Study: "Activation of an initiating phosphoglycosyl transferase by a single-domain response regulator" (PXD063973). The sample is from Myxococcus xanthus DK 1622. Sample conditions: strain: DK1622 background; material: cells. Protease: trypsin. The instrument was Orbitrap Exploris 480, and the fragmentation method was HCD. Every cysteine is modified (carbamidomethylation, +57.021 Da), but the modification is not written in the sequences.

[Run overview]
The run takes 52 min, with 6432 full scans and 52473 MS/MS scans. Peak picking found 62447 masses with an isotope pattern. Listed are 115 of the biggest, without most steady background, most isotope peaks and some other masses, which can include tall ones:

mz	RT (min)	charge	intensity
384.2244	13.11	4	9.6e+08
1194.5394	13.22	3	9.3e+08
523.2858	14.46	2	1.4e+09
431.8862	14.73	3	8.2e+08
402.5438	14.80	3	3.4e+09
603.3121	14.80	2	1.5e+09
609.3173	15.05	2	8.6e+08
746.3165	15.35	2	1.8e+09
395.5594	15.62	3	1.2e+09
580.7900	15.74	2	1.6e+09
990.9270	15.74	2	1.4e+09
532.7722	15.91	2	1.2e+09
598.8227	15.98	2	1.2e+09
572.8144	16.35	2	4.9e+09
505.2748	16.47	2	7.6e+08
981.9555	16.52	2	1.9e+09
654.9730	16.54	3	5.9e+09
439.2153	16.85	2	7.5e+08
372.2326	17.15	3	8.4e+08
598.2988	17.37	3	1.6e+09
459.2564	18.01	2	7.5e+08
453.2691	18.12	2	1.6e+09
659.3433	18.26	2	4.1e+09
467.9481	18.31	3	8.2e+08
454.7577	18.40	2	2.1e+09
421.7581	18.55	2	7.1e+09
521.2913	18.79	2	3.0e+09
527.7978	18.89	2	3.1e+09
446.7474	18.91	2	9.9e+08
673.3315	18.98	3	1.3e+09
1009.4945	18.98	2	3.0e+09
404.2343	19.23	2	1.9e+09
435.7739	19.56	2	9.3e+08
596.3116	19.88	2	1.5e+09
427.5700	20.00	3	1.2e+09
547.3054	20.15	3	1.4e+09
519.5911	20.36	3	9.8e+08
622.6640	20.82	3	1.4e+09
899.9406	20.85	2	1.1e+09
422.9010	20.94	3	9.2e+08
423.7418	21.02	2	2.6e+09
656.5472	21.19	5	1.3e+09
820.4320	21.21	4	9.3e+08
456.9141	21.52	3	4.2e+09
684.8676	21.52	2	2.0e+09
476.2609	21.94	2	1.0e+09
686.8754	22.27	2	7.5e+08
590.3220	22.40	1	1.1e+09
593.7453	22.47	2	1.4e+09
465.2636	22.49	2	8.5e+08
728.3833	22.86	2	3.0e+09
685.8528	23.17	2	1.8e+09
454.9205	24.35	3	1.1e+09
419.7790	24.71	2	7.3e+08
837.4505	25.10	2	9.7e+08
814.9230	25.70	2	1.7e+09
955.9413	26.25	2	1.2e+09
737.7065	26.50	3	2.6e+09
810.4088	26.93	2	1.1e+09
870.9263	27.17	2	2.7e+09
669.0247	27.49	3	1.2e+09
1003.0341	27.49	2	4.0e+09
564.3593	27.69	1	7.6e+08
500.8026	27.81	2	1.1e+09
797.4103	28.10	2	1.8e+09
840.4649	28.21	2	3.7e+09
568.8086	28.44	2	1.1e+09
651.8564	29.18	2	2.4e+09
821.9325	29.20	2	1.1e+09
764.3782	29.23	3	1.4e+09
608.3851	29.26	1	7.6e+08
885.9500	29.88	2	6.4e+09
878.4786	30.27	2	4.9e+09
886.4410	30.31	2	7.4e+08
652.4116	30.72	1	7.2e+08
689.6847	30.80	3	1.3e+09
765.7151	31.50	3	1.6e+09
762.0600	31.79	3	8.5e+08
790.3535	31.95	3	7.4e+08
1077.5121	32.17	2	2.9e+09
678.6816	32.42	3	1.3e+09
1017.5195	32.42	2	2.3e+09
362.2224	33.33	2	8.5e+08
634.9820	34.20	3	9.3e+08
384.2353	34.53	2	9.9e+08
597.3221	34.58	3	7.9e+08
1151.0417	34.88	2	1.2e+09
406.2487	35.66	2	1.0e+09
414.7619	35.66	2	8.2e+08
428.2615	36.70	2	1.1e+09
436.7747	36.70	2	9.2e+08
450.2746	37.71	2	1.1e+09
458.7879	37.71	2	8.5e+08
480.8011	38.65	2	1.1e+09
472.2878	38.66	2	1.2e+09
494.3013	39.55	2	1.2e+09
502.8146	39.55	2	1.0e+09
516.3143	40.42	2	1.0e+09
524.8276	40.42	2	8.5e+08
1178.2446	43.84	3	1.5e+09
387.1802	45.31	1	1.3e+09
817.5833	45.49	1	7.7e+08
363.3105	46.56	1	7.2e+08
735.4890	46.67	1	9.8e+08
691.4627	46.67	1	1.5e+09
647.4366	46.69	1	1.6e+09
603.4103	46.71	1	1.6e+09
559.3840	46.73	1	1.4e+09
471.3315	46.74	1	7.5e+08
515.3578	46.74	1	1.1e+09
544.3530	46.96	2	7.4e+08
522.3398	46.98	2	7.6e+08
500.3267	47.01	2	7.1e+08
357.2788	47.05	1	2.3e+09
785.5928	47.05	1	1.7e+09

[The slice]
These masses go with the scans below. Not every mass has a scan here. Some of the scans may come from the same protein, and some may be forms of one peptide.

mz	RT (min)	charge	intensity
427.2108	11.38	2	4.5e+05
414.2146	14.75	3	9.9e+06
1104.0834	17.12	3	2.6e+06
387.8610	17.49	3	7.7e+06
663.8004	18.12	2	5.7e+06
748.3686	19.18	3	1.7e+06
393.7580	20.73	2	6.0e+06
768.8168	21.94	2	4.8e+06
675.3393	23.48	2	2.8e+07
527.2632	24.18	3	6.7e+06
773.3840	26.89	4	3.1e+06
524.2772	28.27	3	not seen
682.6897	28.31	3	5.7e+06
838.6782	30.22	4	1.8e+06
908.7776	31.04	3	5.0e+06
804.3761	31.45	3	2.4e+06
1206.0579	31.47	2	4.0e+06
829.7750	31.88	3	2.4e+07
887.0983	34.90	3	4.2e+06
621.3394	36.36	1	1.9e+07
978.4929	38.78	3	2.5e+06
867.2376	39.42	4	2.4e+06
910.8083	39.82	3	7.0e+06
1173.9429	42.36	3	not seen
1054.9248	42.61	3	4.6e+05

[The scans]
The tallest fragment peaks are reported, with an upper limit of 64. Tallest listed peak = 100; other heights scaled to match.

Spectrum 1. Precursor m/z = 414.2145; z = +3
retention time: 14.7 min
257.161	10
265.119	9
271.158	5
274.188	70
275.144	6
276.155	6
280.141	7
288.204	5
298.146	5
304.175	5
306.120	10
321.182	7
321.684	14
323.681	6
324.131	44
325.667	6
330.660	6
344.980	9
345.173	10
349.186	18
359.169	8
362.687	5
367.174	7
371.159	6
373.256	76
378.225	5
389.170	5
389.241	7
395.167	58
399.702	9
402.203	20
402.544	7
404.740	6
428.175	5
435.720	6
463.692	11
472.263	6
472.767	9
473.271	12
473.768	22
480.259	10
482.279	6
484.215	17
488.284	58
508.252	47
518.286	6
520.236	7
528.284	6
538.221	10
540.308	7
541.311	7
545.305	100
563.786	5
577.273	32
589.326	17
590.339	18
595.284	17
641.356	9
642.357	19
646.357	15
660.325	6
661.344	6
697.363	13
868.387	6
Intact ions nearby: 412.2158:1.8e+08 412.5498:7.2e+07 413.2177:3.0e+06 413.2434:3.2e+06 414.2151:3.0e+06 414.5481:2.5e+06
Leading candidate: DAHALSTGDVVR
Confidence: near certain
Close rivals: n/a
Protein: Sigma-54 dependent transcriptional regulator, Fis family (MXAN_4020, Q1D574)
Fragment annotation:
y2	274.19
y3	373.26
y4	488.28
y5	545.31
y6	646.36
y6++	323.68
b3	324.13
b4	395.17
b5	508.25
b6	595.28
b6++	298.15
b9	868.39
y2-NH3	257.16
y5-NH3	528.28
b3-H2O	306.12
b6-H2O	577.27
a4	367.17
a5	480.26
internal AHA	280.14

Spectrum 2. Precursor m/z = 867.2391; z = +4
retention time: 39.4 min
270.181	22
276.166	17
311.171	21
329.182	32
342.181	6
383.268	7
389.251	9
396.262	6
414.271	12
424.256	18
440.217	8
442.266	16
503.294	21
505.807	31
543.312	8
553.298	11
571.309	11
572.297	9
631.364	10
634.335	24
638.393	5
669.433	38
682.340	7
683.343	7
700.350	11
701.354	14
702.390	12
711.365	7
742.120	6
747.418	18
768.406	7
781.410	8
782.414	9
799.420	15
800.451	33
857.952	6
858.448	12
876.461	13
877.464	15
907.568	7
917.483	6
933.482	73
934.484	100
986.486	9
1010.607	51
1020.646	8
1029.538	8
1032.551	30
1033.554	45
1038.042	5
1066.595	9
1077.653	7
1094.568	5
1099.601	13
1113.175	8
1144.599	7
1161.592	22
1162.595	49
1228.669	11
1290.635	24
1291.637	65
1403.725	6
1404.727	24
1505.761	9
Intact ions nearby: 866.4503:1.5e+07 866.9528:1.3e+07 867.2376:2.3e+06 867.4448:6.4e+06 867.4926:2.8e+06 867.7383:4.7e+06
Leading candidate: AVVLADKPLLGPDDLDLKPENLEPIMPLLQAK
Confidence: toss-up
Close rivals: n/a
Protein: Sigma-54 dependent transcriptional regulator, Fis family (MXAN_4020, Q1D574), if the peptide is right
Fragment annotation:
y6	669.43
y9	1010.61
y9++	505.81
b3	270.18
b4	383.27
b9	907.57
b10	1020.65
b23++	1228.67
y3-NH3	329.18
y4-NH3	442.27
Probably co-isolated: GGITLEEVGEIMNLTR (2+, m/z 866.45): y2 276.17, y3 389.25, y4 503.29, b6 571.31, y5 634.34, b7 700.35, y6 747.42, b8 799.42, y7 876.46, y8 933.48, y9 1032.55, y10 1161.59, y11 1290.64, y12 1403.73

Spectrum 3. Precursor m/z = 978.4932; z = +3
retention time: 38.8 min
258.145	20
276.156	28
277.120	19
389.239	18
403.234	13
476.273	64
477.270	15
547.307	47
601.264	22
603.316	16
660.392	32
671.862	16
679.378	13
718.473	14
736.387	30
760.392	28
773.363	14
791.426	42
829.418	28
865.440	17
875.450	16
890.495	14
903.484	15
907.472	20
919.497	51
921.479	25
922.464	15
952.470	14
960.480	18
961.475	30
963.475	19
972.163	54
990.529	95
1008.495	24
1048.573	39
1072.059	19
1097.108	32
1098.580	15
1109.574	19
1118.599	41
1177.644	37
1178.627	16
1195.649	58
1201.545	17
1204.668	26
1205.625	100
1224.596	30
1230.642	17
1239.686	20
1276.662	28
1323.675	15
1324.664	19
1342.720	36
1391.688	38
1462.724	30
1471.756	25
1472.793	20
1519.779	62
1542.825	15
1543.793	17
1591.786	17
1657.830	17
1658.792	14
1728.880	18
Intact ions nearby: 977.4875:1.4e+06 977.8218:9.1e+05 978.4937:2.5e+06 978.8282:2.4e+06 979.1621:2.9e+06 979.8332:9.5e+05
Leading candidate: IAGLLHLGDASFFEADASQAQMLASIEK
Confidence: near certain
Close rivals: n/a
Protein: NAD glycohydrolase translocation F5/8 type C domain-containing protein (MXAN_2312, Q1D9Z1)
Fragment annotation:
y2	276.16
y3	389.24
y4	476.27
y5	547.31
y6	660.39
y7	791.43
y8	919.50
y9	990.53
y10	1118.60
y11	1205.63
y11++	603.32
y12	1276.66
y13	1391.69
y14	1462.72
y15	1591.79
b7	718.47
b11	1048.57
b12	1195.65
b13	1342.72
b13++	671.86
b14	1471.76
b14++	736.39
b15	1542.83
b16	1657.83
b16++	829.42
b17	1728.88
y2-H2O	258.15
y23-H2O++	1224.60
b12-H2O	1177.64
b19-H2O++	963.48
internal FE	277.12

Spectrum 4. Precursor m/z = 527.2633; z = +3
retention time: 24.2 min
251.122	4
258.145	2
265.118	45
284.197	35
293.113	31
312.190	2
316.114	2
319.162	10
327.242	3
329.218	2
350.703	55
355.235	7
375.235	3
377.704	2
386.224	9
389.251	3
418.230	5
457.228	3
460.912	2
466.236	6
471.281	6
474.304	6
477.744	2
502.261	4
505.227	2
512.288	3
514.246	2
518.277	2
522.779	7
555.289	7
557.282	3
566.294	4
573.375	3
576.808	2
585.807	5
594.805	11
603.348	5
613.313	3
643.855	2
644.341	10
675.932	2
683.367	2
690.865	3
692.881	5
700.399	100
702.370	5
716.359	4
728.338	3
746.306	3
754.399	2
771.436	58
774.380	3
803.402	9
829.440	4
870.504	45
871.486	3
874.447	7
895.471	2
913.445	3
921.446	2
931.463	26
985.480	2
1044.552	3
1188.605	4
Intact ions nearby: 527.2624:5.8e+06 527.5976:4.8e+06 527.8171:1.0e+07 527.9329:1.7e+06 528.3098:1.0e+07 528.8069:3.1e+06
Leading candidate: YEVGSLGATFHVN[+0.9840]GK
Confidence: very likely
Close rivals: n/a
Protein: Sigma-54 dependent transcriptional regulator, Fis family (MXAN_4020, Q1D574)
Fragment annotation:
y3	319.16
y4	418.23
y5	555.29
y7	803.40
y8	874.45
y9	931.46
y9++	466.24
y10	1044.55
y10++	522.78
y11++	566.29
y12	1188.61
y12++	594.81
y13++	644.34
b2	293.11
y9-H2O++	457.23
a2	265.12
internal GSL	258.15

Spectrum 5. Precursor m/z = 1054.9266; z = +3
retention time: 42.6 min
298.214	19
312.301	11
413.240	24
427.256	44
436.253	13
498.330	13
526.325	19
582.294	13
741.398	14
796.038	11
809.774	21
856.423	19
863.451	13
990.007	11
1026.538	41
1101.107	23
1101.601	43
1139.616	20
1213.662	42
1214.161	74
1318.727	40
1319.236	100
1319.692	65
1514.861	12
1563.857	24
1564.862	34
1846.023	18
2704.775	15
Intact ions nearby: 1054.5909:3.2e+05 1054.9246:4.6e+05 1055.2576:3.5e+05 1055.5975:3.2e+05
Leading candidate: ALLEVPLPQPASTPALPEVVLGIDLGTSHAR via the M+1 peak
Confidence: very likely
Close rivals: n/a
Protein: DnaK family protein (MXAN_5804, Q1D082)
Fragment annotation:
y7	741.40
y8	856.42
y10	1026.54
y11	1139.62
y15	1563.86
y22++	1101.11
y24++	1213.66
y26++	1318.73
b3	298.21
b4	427.26
b5	526.33
a5	498.33
internal PQPAST	582.29
y22++ 13C	1101.60
y24++ 13C	1214.16
y26++ 13C	1319.24
y15 13C	1564.86

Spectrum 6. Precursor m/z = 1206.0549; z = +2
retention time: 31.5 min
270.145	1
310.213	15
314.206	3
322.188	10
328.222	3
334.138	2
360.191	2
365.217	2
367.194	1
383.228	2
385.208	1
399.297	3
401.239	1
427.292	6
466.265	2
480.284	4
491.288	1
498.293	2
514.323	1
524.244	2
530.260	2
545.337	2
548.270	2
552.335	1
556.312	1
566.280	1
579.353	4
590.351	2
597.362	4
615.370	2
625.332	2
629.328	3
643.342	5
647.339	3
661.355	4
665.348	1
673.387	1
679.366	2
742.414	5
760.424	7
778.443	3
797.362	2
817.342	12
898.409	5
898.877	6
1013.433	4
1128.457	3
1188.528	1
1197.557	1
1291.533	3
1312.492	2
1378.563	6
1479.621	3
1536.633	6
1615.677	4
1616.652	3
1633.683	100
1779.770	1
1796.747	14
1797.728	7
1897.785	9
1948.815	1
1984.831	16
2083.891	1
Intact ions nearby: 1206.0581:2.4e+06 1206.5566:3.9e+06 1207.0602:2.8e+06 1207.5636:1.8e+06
Leading candidate: LTLVSTYPGTSYDDTCLSDFR
Confidence: near certain
Close rivals: n/a
Protein: NAD glycohydrolase translocation F5/8 type C domain-containing protein (MXAN_2312, Q1D9Z1)
Fragment annotation:
y2	322.19
y4	524.24
y6	797.36
y7	898.41
y8	1013.43
y9	1128.46
y10	1291.53
y11	1378.56
y12	1479.62
y13	1536.63
y14	1633.68
y14++	817.34
y15	1796.75
y15++	898.88
y16	1897.79
y17	1984.83
y18	2083.89
b3	328.22
b4	427.29
b5	514.32
b6	615.37
b7	778.44
y14-H2O	1615.68
y14-NH3	1616.65
b3-H2O	310.21
b6-H2O	597.36
b7-H2O	760.42
a4	399.30
precursor-NH3++	1197.56
internal TLV	314.21
internal TLVS	401.24

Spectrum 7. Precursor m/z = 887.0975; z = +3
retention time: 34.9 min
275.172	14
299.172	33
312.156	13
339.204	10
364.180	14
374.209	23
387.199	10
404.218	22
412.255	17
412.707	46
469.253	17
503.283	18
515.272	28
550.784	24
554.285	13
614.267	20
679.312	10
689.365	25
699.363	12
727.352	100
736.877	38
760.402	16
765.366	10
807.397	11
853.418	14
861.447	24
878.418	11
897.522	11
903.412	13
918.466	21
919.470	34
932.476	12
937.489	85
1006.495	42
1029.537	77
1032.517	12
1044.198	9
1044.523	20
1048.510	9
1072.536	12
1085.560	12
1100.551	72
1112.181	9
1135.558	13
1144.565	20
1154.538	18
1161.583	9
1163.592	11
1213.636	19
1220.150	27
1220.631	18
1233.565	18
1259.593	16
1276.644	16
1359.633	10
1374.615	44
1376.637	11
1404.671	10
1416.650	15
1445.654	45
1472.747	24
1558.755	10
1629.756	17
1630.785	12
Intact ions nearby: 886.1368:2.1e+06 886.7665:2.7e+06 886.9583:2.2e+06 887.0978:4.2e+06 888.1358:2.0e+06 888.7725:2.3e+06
Leading candidate: HAQNYLPLYIADDDPATAWVEGAK via the M+1 peak
Confidence: near certain
Close rivals: n/a
Protein: NAD glycohydrolase translocation F5/8 type C domain-containing protein (MXAN_2312, Q1D9Z1)
Fragment annotation:
y3	275.17
y4	404.22
y5	503.28
y6	689.37
y7	760.40
y8	861.45
y9	932.48
y10	1029.54
y10++	515.27
y11	1144.57
y12	1259.59
y13	1374.62
y14	1445.65
b5	614.27
b6	727.35
b6++	364.18
b7++	412.71
b8	937.49
b8++	469.25
b9	1100.55
b9++	550.78
b10	1213.64
b14	1629.76
a6	699.36
internal YLP	374.21

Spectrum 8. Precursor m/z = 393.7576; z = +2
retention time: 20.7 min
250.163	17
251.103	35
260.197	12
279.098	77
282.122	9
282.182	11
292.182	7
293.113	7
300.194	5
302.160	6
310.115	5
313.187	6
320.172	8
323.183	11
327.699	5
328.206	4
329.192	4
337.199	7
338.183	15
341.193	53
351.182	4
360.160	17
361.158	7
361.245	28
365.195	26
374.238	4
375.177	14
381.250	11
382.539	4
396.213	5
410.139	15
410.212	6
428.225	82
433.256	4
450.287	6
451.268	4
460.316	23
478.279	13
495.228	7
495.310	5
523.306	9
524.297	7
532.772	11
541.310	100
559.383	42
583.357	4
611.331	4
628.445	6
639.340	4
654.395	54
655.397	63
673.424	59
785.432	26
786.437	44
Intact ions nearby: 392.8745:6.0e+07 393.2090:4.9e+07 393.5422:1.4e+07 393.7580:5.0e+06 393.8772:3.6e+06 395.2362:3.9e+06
Leading candidate: LNVVTLK
Confidence: very likely
Close rivals: n/a
Protein: Sigma-54 dependent transcriptional regulator, Fis family (MXAN_4020, Q1D574)
Fragment annotation:
y2	260.20
y3	361.25
y4	460.32
y5	559.38
y6	673.42
Probably co-isolated: IYDMILSHGK (3+, m/z 392.87): y3 341.19, y4 428.23, y5 541.31, y6 654.40, y7 785.43

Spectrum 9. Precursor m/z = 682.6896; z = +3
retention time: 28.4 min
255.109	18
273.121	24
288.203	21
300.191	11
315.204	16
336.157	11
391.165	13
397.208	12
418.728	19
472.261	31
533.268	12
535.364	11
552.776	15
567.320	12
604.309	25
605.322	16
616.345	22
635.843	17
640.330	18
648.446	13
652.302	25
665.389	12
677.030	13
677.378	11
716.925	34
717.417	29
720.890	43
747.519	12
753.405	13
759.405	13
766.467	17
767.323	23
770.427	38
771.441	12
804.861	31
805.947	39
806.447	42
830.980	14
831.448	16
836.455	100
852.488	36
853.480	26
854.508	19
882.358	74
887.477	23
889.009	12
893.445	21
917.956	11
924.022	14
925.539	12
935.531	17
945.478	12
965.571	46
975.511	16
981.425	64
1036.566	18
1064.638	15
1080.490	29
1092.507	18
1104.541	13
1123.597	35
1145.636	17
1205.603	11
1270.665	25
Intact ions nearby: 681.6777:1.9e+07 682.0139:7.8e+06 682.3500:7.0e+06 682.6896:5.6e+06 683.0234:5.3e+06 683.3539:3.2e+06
Leading candidate: GNTYAVGLFSTVPVKDSYK
Confidence: near certain
Close rivals: n/a
Protein: NAD glycohydrolase translocation F5/8 type C domain-containing protein (MXAN_2312, Q1D9Z1)
Fragment annotation:
y3	397.21
y5	640.33
y7	836.46
y7++	418.73
y8	935.53
y9	1036.57
y10	1123.60
y11	1270.67
y11++	635.84
y13++	720.89
y14++	770.43
y15++	805.95
y16++	887.48
b3	273.12
b3-H2O	255.11
b15-NH3++	759.41
internal TYA	336.16
y15++ 13C	806.45

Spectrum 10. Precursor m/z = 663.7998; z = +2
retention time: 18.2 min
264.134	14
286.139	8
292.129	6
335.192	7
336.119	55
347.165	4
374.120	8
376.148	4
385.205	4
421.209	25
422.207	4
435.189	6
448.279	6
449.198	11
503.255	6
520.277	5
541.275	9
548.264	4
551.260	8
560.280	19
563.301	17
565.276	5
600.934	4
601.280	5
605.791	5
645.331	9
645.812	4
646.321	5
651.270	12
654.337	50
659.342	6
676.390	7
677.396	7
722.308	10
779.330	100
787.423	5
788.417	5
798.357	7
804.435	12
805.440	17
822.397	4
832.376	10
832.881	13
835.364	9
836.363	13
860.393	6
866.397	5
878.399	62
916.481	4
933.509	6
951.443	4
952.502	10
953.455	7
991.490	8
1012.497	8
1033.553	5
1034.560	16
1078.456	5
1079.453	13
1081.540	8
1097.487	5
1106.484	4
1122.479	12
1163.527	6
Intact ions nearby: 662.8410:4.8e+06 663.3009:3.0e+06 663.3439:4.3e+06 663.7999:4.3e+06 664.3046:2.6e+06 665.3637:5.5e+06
Leading candidate: YGDIVGACQGMR
Confidence: near certain
Close rivals: n/a
Protein: Sigma-54 dependent transcriptional regulator, Fis family (MXAN_4020, Q1D574)
Fragment annotation:
y5	651.27
y6	722.31
y7	779.33
y8	878.40
y9	991.49
y11	1163.53
b3	336.12
b4	449.20
b8	836.36
a4	421.21
internal GDI	286.14

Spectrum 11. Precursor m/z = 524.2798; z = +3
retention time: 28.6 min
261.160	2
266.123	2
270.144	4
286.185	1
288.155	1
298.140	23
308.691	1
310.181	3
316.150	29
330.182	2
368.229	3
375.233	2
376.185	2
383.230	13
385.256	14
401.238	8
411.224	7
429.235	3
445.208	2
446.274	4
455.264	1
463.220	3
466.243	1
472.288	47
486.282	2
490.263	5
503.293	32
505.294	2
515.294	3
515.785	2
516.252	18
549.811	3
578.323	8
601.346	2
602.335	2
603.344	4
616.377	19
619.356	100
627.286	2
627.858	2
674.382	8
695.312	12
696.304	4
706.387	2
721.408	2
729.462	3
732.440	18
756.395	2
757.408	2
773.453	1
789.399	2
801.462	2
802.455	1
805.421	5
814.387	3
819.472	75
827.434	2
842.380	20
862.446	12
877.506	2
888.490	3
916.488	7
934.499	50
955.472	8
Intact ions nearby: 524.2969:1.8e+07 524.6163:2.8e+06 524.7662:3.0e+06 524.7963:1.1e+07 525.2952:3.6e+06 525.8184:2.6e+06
Leading candidate: HQVTGGDFLLGSLAR
Confidence: near certain
Close rivals: n/a
Protein: NAD glycohydrolase translocation F5/8 type C domain-containing protein (MXAN_2312, Q1D9Z1)
Fragment annotation:
y4	446.27
y5	503.29
y6	616.38
y6++	308.69
y7	729.46
b2	266.12
b4	466.24
b7	695.31
b8	842.38
b9	955.47
y10-H2O++	515.79
a8	814.39

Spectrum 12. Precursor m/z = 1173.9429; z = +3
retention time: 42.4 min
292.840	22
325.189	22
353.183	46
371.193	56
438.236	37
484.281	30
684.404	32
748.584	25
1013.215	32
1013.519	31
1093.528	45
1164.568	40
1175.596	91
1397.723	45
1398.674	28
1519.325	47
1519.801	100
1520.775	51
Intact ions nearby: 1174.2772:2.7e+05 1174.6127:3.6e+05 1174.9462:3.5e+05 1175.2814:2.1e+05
Leading candidate: no peptide assigned

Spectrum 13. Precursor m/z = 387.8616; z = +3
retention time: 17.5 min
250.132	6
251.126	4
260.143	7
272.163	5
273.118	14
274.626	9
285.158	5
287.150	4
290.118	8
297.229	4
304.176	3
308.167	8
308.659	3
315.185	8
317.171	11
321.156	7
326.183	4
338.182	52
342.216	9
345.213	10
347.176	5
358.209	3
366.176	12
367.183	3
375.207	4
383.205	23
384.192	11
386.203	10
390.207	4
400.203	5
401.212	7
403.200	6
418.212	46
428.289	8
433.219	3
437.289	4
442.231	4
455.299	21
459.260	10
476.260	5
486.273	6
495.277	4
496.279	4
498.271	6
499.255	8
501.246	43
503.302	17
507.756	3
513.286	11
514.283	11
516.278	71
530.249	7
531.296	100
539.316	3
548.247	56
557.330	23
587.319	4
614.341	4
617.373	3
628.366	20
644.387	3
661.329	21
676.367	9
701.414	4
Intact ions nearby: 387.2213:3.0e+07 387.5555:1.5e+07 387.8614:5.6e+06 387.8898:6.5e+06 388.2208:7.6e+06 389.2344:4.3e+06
Leading candidate: FREDLYYR
Confidence: near certain
Close rivals: n/a
Protein: Sigma-54 dependent transcriptional regulator, Fis family (MXAN_4020, Q1D574)
Fragment annotation:
y2	338.18
y3	501.25
y3++	251.13
y7++	507.76
b2	304.18
b3	433.22
b4	548.25
b4++	274.63
b5	661.33
y2-NH3	321.16
b2-NH3	287.15

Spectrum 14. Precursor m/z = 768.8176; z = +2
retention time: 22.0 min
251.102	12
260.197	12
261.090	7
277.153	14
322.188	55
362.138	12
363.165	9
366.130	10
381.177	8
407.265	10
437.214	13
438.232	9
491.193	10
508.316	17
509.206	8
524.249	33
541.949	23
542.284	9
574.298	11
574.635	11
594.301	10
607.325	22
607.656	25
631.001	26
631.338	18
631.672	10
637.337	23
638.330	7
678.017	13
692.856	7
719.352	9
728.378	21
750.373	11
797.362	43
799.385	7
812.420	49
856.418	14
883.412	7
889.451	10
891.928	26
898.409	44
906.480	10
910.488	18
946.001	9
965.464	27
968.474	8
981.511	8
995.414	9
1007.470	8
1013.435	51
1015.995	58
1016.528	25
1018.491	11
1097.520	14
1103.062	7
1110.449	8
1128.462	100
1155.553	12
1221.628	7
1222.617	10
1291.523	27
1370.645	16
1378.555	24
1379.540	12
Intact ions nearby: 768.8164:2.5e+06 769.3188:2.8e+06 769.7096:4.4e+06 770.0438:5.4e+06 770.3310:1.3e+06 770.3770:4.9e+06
Relative to scan 6, the neutral mass is about 874.47 Da lighter. Shared peaks include scan 6's y2, y4, y6, y7, y8, y9, y10 and y11.
Leading candidate: GTSYDDTCLSDFR
Confidence: near certain
Close rivals: n/a
Protein: NAD glycohydrolase translocation F5/8 type C domain-containing protein (MXAN_2312, Q1D9Z1)
Fragment annotation:
y2	322.19
y3	437.21
y4	524.25
y6	797.36
y7	898.41
y8	1013.44
y9	1128.46
y10	1291.52
y11	1378.56
y9-H2O	1110.45
internal SYD	366.13

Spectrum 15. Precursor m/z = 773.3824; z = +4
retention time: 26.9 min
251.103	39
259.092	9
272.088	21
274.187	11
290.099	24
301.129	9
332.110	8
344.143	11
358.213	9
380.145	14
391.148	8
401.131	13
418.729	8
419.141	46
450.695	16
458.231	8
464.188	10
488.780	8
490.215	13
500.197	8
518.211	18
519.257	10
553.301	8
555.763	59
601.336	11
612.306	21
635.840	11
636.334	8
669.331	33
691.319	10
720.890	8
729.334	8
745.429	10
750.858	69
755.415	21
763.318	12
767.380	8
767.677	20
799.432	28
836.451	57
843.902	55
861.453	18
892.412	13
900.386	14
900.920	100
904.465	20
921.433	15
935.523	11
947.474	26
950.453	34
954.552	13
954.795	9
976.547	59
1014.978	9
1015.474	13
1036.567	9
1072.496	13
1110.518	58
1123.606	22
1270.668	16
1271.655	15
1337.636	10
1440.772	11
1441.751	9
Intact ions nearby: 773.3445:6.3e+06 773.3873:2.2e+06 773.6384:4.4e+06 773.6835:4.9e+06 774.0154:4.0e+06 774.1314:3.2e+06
Relative to scan 9, the neutral mass is about 1044.45 Da heavier. Shared peaks include that scan's y7, y7++, y8, y9, y10, y11, y11++ and y13++.
Leading candidate: SYEEGEPPRGNTYAVGLFSTVPVKDSYK
Confidence: very likely
Close rivals: n/a
Protein: NAD glycohydrolase translocation F5/8 type C domain-containing protein (MXAN_2312, Q1D9Z1)
Fragment annotation:
y7	836.45
y7++	418.73
y8	935.52
y9	1036.57
y10	1123.61
y11	1270.67
y11++	635.84
y13	1440.77
y13++	720.89
y22+++	799.43
y24+++	861.45
y25+++	904.47
y26+++	947.47
b2	251.10
b3	380.15
y10-H2O++	553.30
Probably co-isolated: SSDEVNWYNLPIHEDGSEAR (3+, m/z 773.34): b3 290.10, b4 419.14, b5 518.21, y7 763.32, y8 900.39, y10 1110.52, y12 1337.64

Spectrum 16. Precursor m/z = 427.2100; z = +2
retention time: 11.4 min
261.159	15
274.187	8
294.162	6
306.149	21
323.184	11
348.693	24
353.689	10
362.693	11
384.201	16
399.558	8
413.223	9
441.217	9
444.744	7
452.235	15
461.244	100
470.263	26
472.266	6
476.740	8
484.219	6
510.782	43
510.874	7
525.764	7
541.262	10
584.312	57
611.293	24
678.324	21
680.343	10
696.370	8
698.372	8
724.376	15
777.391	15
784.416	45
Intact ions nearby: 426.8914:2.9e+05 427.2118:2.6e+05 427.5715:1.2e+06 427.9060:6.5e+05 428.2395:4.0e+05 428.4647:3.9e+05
Leading candidate: none found

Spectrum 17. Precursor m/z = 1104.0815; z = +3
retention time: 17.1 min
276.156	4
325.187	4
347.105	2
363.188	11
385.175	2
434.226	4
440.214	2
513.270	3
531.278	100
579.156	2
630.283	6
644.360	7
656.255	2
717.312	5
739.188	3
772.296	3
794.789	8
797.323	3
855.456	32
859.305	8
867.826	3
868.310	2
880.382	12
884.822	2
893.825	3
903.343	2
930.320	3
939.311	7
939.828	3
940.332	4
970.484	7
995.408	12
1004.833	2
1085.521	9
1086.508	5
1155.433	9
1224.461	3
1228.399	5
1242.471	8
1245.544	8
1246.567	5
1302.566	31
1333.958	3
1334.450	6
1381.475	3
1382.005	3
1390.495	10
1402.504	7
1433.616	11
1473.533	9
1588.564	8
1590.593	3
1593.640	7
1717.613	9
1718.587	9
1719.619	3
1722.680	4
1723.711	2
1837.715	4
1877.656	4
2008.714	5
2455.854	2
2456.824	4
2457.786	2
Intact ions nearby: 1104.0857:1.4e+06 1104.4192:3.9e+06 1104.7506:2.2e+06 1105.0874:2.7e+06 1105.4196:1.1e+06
Leading candidate: AGTREDSYDCSCADECMGCDDPNLPASEK
Confidence: near certain
Close rivals: n/a
Protein: NAD glycohydrolase translocation F5/8 type C domain-containing protein (MXAN_2312, Q1D9Z1)
Fragment annotation:
y2	276.16
y3	363.19
y4	434.23
y5	531.28
y6	644.36
y8	855.46
y9	970.48
y10	1085.52
y11	1245.54
y12	1302.57
y13	1433.62
y14	1593.64
y14++	797.32
y15	1722.68
y16	1837.72
b6	630.28
b7	717.31
b8	880.38
b9	995.41
b10	1155.43
b11	1242.47
b12	1402.50
b13	1473.53
b14	1588.56
b14++	794.79
b15	1717.61
b15++	859.31
b16	1877.66
b16++	939.31
b17++	1004.83
b21++	1228.40
b23++	1333.96
b24++	1390.50
y5-H2O	513.27
b11-H2O	1224.46
b16-H2O++	930.32
b24-H2O++	1381.48
internal PNL	325.19
internal CAD	347.11
internal PASE	385.18
internal DPNL	440.21
b23++ 13C	1334.45

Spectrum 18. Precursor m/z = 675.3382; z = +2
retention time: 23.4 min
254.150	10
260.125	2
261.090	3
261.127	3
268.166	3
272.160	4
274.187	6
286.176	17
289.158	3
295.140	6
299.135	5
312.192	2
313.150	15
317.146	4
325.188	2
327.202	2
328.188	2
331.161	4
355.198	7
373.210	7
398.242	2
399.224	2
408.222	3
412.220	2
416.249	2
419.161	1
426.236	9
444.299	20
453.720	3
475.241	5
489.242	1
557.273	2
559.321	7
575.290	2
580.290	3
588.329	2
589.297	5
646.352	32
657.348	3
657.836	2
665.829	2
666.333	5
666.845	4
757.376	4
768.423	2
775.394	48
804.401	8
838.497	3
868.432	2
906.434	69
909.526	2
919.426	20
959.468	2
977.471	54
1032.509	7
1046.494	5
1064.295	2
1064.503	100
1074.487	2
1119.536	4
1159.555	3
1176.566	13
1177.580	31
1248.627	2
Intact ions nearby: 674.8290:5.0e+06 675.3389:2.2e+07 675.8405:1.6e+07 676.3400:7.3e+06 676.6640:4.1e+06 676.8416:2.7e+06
Leading candidate: TALSAMESDGIVR
Confidence: near certain
Close rivals: n/a
Protein: NAD glycohydrolase translocation F5/8 type C domain-containing protein (MXAN_2312, Q1D9Z1)
Fragment annotation:
y2	274.19
y4	444.30
y5	559.32
y6	646.35
y7	775.39
y8	906.43
y8++	453.72
y9	977.47
y9++	489.24
y10	1064.50
y11	1177.58
y11++	589.30
y12	1248.63
b3	286.18
b4	373.21
b6	575.29
y7-H2O	757.38
y9-H2O	959.47
y10-H2O	1046.49
y11-H2O++	580.29
b3-H2O	268.17
b4-H2O	355.20
b5-H2O	426.24
b6-H2O	557.27
precursor-H2O++	666.33
internal ALS-H2O	254.15
internal ME	261.09
internal ALS	272.16
internal SAME	419.16

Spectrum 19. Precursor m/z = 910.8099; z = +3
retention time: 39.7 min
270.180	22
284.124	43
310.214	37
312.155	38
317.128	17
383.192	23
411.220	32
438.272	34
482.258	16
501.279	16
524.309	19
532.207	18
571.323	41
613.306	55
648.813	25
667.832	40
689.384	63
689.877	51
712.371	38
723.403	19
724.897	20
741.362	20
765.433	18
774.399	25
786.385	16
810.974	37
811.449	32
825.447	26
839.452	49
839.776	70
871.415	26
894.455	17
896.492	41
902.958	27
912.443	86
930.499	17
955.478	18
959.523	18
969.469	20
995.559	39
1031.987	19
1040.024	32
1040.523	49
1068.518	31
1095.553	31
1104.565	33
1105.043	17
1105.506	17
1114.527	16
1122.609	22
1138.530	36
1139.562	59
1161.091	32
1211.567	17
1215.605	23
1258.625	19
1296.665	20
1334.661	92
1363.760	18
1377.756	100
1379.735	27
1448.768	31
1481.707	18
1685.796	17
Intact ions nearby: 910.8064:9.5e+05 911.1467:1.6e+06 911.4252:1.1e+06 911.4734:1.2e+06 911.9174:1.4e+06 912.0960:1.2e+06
Leading candidate: DVPVLQGLDMDVAPGEVVALVGHSGAGK
Confidence: very likely
Close rivals: n/a
Protein: Efflux ABC transporter, permease/ATP-binding protein (MXAN_5167, Q1D203)
Fragment annotation:
y7	613.31
y8	712.37
y9	825.45
y10	896.49
y11	995.56
y15	1377.76
y15++	689.38
y16	1448.77
y16++	724.90
y22++	1040.02
b3	312.16
b4	411.22
b5	524.31
y17-H2O++	765.43
y23-NH3++	1095.55
internal VVA	270.18
internal PGE	284.12
internal PVL	310.21
internal DVAP	383.19
internal PVLQ	438.27
internal PGEVV	482.26
y22++ 13C	1040.52

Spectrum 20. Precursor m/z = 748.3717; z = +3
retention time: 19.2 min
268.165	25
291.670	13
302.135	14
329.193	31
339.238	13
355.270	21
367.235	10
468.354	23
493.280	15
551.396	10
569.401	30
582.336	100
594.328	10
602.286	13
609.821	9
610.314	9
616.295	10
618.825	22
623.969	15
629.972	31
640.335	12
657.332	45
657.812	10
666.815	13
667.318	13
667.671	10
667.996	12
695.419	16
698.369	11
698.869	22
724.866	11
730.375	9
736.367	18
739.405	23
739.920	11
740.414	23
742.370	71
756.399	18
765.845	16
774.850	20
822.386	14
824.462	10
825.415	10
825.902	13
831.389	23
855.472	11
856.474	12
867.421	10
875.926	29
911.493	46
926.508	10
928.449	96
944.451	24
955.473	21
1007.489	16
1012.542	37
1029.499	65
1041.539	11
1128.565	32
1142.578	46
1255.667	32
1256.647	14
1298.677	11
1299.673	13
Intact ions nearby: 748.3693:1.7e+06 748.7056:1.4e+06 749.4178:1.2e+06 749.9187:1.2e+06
Leading candidate: ELIHTSNPDSHTSELPGVPGR
Confidence: near certain
Close rivals: n/a
Protein: Sigma-54 dependent transcriptional regulator, Fis family (MXAN_4020, Q1D574)
Fragment annotation:
y3	329.19
y6	582.34
y6++	291.67
y7	695.42
y8	824.46
y9	911.49
y10	1012.54
y12++	618.83
y14++	724.87
y17++	875.93
y18++	944.45
y18+++	629.97
b4	493.28
b5	594.33
b9	1007.49
b11++	616.30
b12++	666.82
b14++	774.85
b15++	831.39
y12-H2O++	609.82
y12-NH3++	610.31
y13-H2O++	667.32
y17-NH3++	867.42
b12-H2O++	657.81
b14-H2O++	765.85
b15-H2O++	822.39
precursor-H2O+++	742.37
internal LPG	268.17
internal LPGV	367.24

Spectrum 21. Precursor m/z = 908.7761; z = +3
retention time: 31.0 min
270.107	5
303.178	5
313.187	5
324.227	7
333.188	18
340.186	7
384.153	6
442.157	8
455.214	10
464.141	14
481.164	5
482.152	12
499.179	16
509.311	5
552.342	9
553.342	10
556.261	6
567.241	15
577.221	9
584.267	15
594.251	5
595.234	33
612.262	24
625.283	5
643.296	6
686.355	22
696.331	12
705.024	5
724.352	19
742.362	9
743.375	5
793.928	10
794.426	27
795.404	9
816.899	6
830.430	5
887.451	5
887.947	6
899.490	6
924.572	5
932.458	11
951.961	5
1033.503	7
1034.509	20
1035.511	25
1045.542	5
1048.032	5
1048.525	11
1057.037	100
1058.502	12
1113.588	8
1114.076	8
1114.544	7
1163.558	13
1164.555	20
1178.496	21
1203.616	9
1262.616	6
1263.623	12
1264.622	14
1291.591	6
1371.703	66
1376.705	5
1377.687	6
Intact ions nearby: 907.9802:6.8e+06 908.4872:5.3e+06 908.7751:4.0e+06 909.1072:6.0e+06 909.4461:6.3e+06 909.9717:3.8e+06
Leading candidate: GPDNDIPLEDTSVPASALHVTFDGTR
Confidence: near certain
Close rivals: n/a
Protein: Sigma-54 dependent transcriptional regulator, Fis family (MXAN_4020, Q1D574)
Fragment annotation:
y3	333.19
y6	696.33
y7	795.40
y8	932.46
y9	1045.54
y11	1203.62
y13	1371.70
y13++	686.36
y17++	887.45
y18++	951.96
y20++	1057.04
y21++	1113.59
b3	270.11
b4	384.15
b5	499.18
b6	612.26
y20-H2O++	1048.03
y20-NH3++	1048.53
b5-H2O	481.16
b5-NH3	482.15
b6-H2O	594.25
b6-NH3	595.23
a6	584.27
internal IPL	324.23
internal PLE	340.19
internal PDND	442.16
internal PLED	455.21
internal PLEDT	556.26
internal PLEDTS	643.30
y17++ 13C	887.95

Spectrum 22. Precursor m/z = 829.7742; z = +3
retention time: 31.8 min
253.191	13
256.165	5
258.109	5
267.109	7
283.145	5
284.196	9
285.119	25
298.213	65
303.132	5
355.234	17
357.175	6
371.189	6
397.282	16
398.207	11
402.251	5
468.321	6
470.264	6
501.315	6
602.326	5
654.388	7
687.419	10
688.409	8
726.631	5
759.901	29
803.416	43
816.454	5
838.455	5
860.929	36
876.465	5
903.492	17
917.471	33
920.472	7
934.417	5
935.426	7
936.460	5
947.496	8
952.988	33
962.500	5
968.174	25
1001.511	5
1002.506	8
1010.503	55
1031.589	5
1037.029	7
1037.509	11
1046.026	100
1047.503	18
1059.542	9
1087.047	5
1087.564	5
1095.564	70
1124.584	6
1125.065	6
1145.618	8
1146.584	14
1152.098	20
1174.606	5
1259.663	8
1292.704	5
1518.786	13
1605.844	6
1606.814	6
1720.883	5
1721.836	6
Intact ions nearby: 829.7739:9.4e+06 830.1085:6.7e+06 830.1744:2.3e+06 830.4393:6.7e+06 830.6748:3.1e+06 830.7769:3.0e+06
Leading candidate: ALIVADALDSPEFNKSESVVNLR
Confidence: near certain
Close rivals: n/a
Protein: Sigma-54 dependent transcriptional regulator, Fis family (MXAN_4020, Q1D574)
Fragment annotation:
y3	402.25
y4	501.32
y6	687.42
y7	816.45
y8	903.49
y9	1031.59
y10	1145.62
y11	1292.70
y13	1518.79
y13++	759.90
y14	1605.84
y14++	803.42
y15	1720.88
y15++	860.93
y16++	917.47
y17++	952.99
y18++	1010.50
y19++	1046.03
y20++	1095.56
y21++	1152.10
b3	298.21
b4	397.28
b5	468.32
b7	654.39
y18-H2O++	1001.51
y19-H2O++	1037.03
y19-NH3++	1037.51
y20-NH3++	1087.05
internal ADA	258.11
internal IVA	284.20
internal VADA	357.18

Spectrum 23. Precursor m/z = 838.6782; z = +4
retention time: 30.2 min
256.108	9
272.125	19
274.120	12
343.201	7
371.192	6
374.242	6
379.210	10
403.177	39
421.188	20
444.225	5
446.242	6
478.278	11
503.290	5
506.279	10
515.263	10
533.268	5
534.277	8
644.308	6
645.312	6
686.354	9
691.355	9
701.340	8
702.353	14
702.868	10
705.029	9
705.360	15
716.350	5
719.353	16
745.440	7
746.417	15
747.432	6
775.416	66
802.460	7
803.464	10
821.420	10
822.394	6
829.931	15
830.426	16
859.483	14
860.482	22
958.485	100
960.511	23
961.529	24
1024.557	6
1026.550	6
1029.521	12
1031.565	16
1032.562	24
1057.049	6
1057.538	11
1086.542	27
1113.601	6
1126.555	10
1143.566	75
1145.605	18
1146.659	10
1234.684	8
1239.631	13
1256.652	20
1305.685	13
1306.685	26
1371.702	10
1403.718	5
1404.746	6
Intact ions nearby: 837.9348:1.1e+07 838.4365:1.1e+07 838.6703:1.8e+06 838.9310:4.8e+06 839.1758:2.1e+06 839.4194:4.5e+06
Relative to scan 21, the neutral mass is about 627.38 Da heavier. Recurring here: scan 21's y13, y13++ and y20++. Shifted by that mass: scan 21's b5 to 1126.56 (b11 here), b6 to 1239.63 (b12 here).
Leading candidate: LTSIGRGPDNDIPLEDTSVPASALHVTFDGTR
Confidence: toss-up
Close rivals: n/a
Protein: Sigma-54 dependent transcriptional regulator, Fis family (MXAN_4020, Q1D574), if the peptide is right
Fragment annotation:
y13	1371.70
y13++	686.35
y16++	829.93
y20++	1057.05
y20+++	705.03
b7++	343.20
b11	1126.56
b12	1239.63
y12-H2O	1256.65
y16-NH3++	821.42
y20+++ 13C	705.36
y16++ 13C	830.43
Probably co-isolated: WSFLGGAPDGSVEGVAK (2+, m/z 838.91): b2 274.12, y4 374.24, b3 421.19, b7 719.35, y10 958.49, y11 1029.52, y12 1086.54, y13 1143.57, y15 1403.72

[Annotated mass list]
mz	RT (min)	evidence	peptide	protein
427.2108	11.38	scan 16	not assigned	-
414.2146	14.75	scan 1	DAHALSTGDVVR	Sigma-54 dependent transcriptional regulator, Fis family (Q1D574)
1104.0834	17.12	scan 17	AGTREDSYDCSCADECMGCDDPNLPASEK	NAD glycohydrolase translocation F5/8 type C domain-containing protein (Q1D9Z1)
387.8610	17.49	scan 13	FREDLYYR	Sigma-54 dependent transcriptional regulator, Fis family (Q1D574)
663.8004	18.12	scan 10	YGDIVGACQGMR	Sigma-54 dependent transcriptional regulator, Fis family (Q1D574)
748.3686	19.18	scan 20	ELIHTSNPDSHTSELPGVPGR	Sigma-54 dependent transcriptional regulator, Fis family (Q1D574)
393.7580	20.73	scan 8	LNVVTLK	Sigma-54 dependent transcriptional regulator, Fis family (Q1D574)
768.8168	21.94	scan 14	GTSYDDTCLSDFR	NAD glycohydrolase translocation F5/8 type C domain-containing protein (Q1D9Z1)
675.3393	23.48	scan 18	TALSAMESDGIVR	NAD glycohydrolase translocation F5/8 type C domain-containing protein (Q1D9Z1)
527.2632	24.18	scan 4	YEVGSLGATFHVN[+0.9840]GK	Sigma-54 dependent transcriptional regulator, Fis family (Q1D574)
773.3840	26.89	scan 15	SYEEGEPPRGNTYAVGLFSTVPVKDSYK	NAD glycohydrolase translocation F5/8 type C domain-containing protein (Q1D9Z1)
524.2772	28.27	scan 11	HQVTGGDFLLGSLAR	NAD glycohydrolase translocation F5/8 type C domain-containing protein (Q1D9Z1)
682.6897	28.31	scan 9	GNTYAVGLFSTVPVKDSYK	NAD glycohydrolase translocation F5/8 type C domain-containing protein (Q1D9Z1)
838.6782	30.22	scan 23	LTSIGRGPDNDIPLEDTSVPASALHVTFDGTR (uncertain)	Sigma-54 dependent transcriptional regulator, Fis family (Q1D574), if the peptide is right
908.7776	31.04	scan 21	GPDNDIPLEDTSVPASALHVTFDGTR	Sigma-54 dependent transcriptional regulator, Fis family (Q1D574)
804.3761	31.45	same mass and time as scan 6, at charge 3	LTLVSTYPGTSYDDTCLSDFR	NAD glycohydrolase translocation F5/8 type C domain-containing protein (Q1D9Z1)
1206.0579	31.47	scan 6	LTLVSTYPGTSYDDTCLSDFR	NAD glycohydrolase translocation F5/8 type C domain-containing protein (Q1D9Z1)
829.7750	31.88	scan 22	ALIVADALDSPEFNKSESVVNLR	Sigma-54 dependent transcriptional regulator, Fis family (Q1D574)
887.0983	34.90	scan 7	HAQNYLPLYIADDDPATAWVEGAK via the M+1 peak	NAD glycohydrolase translocation F5/8 type C domain-containing protein (Q1D9Z1)
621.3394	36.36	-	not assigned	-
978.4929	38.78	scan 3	IAGLLHLGDASFFEADASQAQMLASIEK	NAD glycohydrolase translocation F5/8 type C domain-containing protein (Q1D9Z1)
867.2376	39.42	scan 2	AVVLADKPLLGPDDLDLKPENLEPIMPLLQAK (uncertain)	Sigma-54 dependent transcriptional regulator, Fis family (Q1D574), if the peptide is right
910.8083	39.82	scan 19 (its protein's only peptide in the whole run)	DVPVLQGLDMDVAPGEVVALVGHSGAGK	Efflux ABC transporter, permease/ATP-binding protein (Q1D203) (rests on one peptide)
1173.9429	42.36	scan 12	not assigned	-
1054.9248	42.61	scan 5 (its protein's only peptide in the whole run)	ALLEVPLPQPASTPALPEVVLGIDLGTSHAR via the M+1 peak	DnaK family protein (Q1D082) (rests on one peptide)

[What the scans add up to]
- Scans 1, 4, 8, 10, 13, 20, 21 and 22: 8 peptides of Sigma-54 dependent transcriptional regulator, Fis family (MXAN_4020, Q1D574). These scans cover residues 28-68, 71-82, 108-128, 215-237, 311-322 and 467-481 of its 630 residues. Scans 2 and 23 may belong here too.
- Scans 3, 6, 7, 9, 11, 14, 15, 17 and 18: 9 peptides of NAD glycohydrolase translocation F5/8 type C domain-containing protein (MXAN_2312, Q1D9Z1). These scans cover residues 44-67, 157-177, 235-262, 310-350, 371-399 and 402-416 of its 508 residues.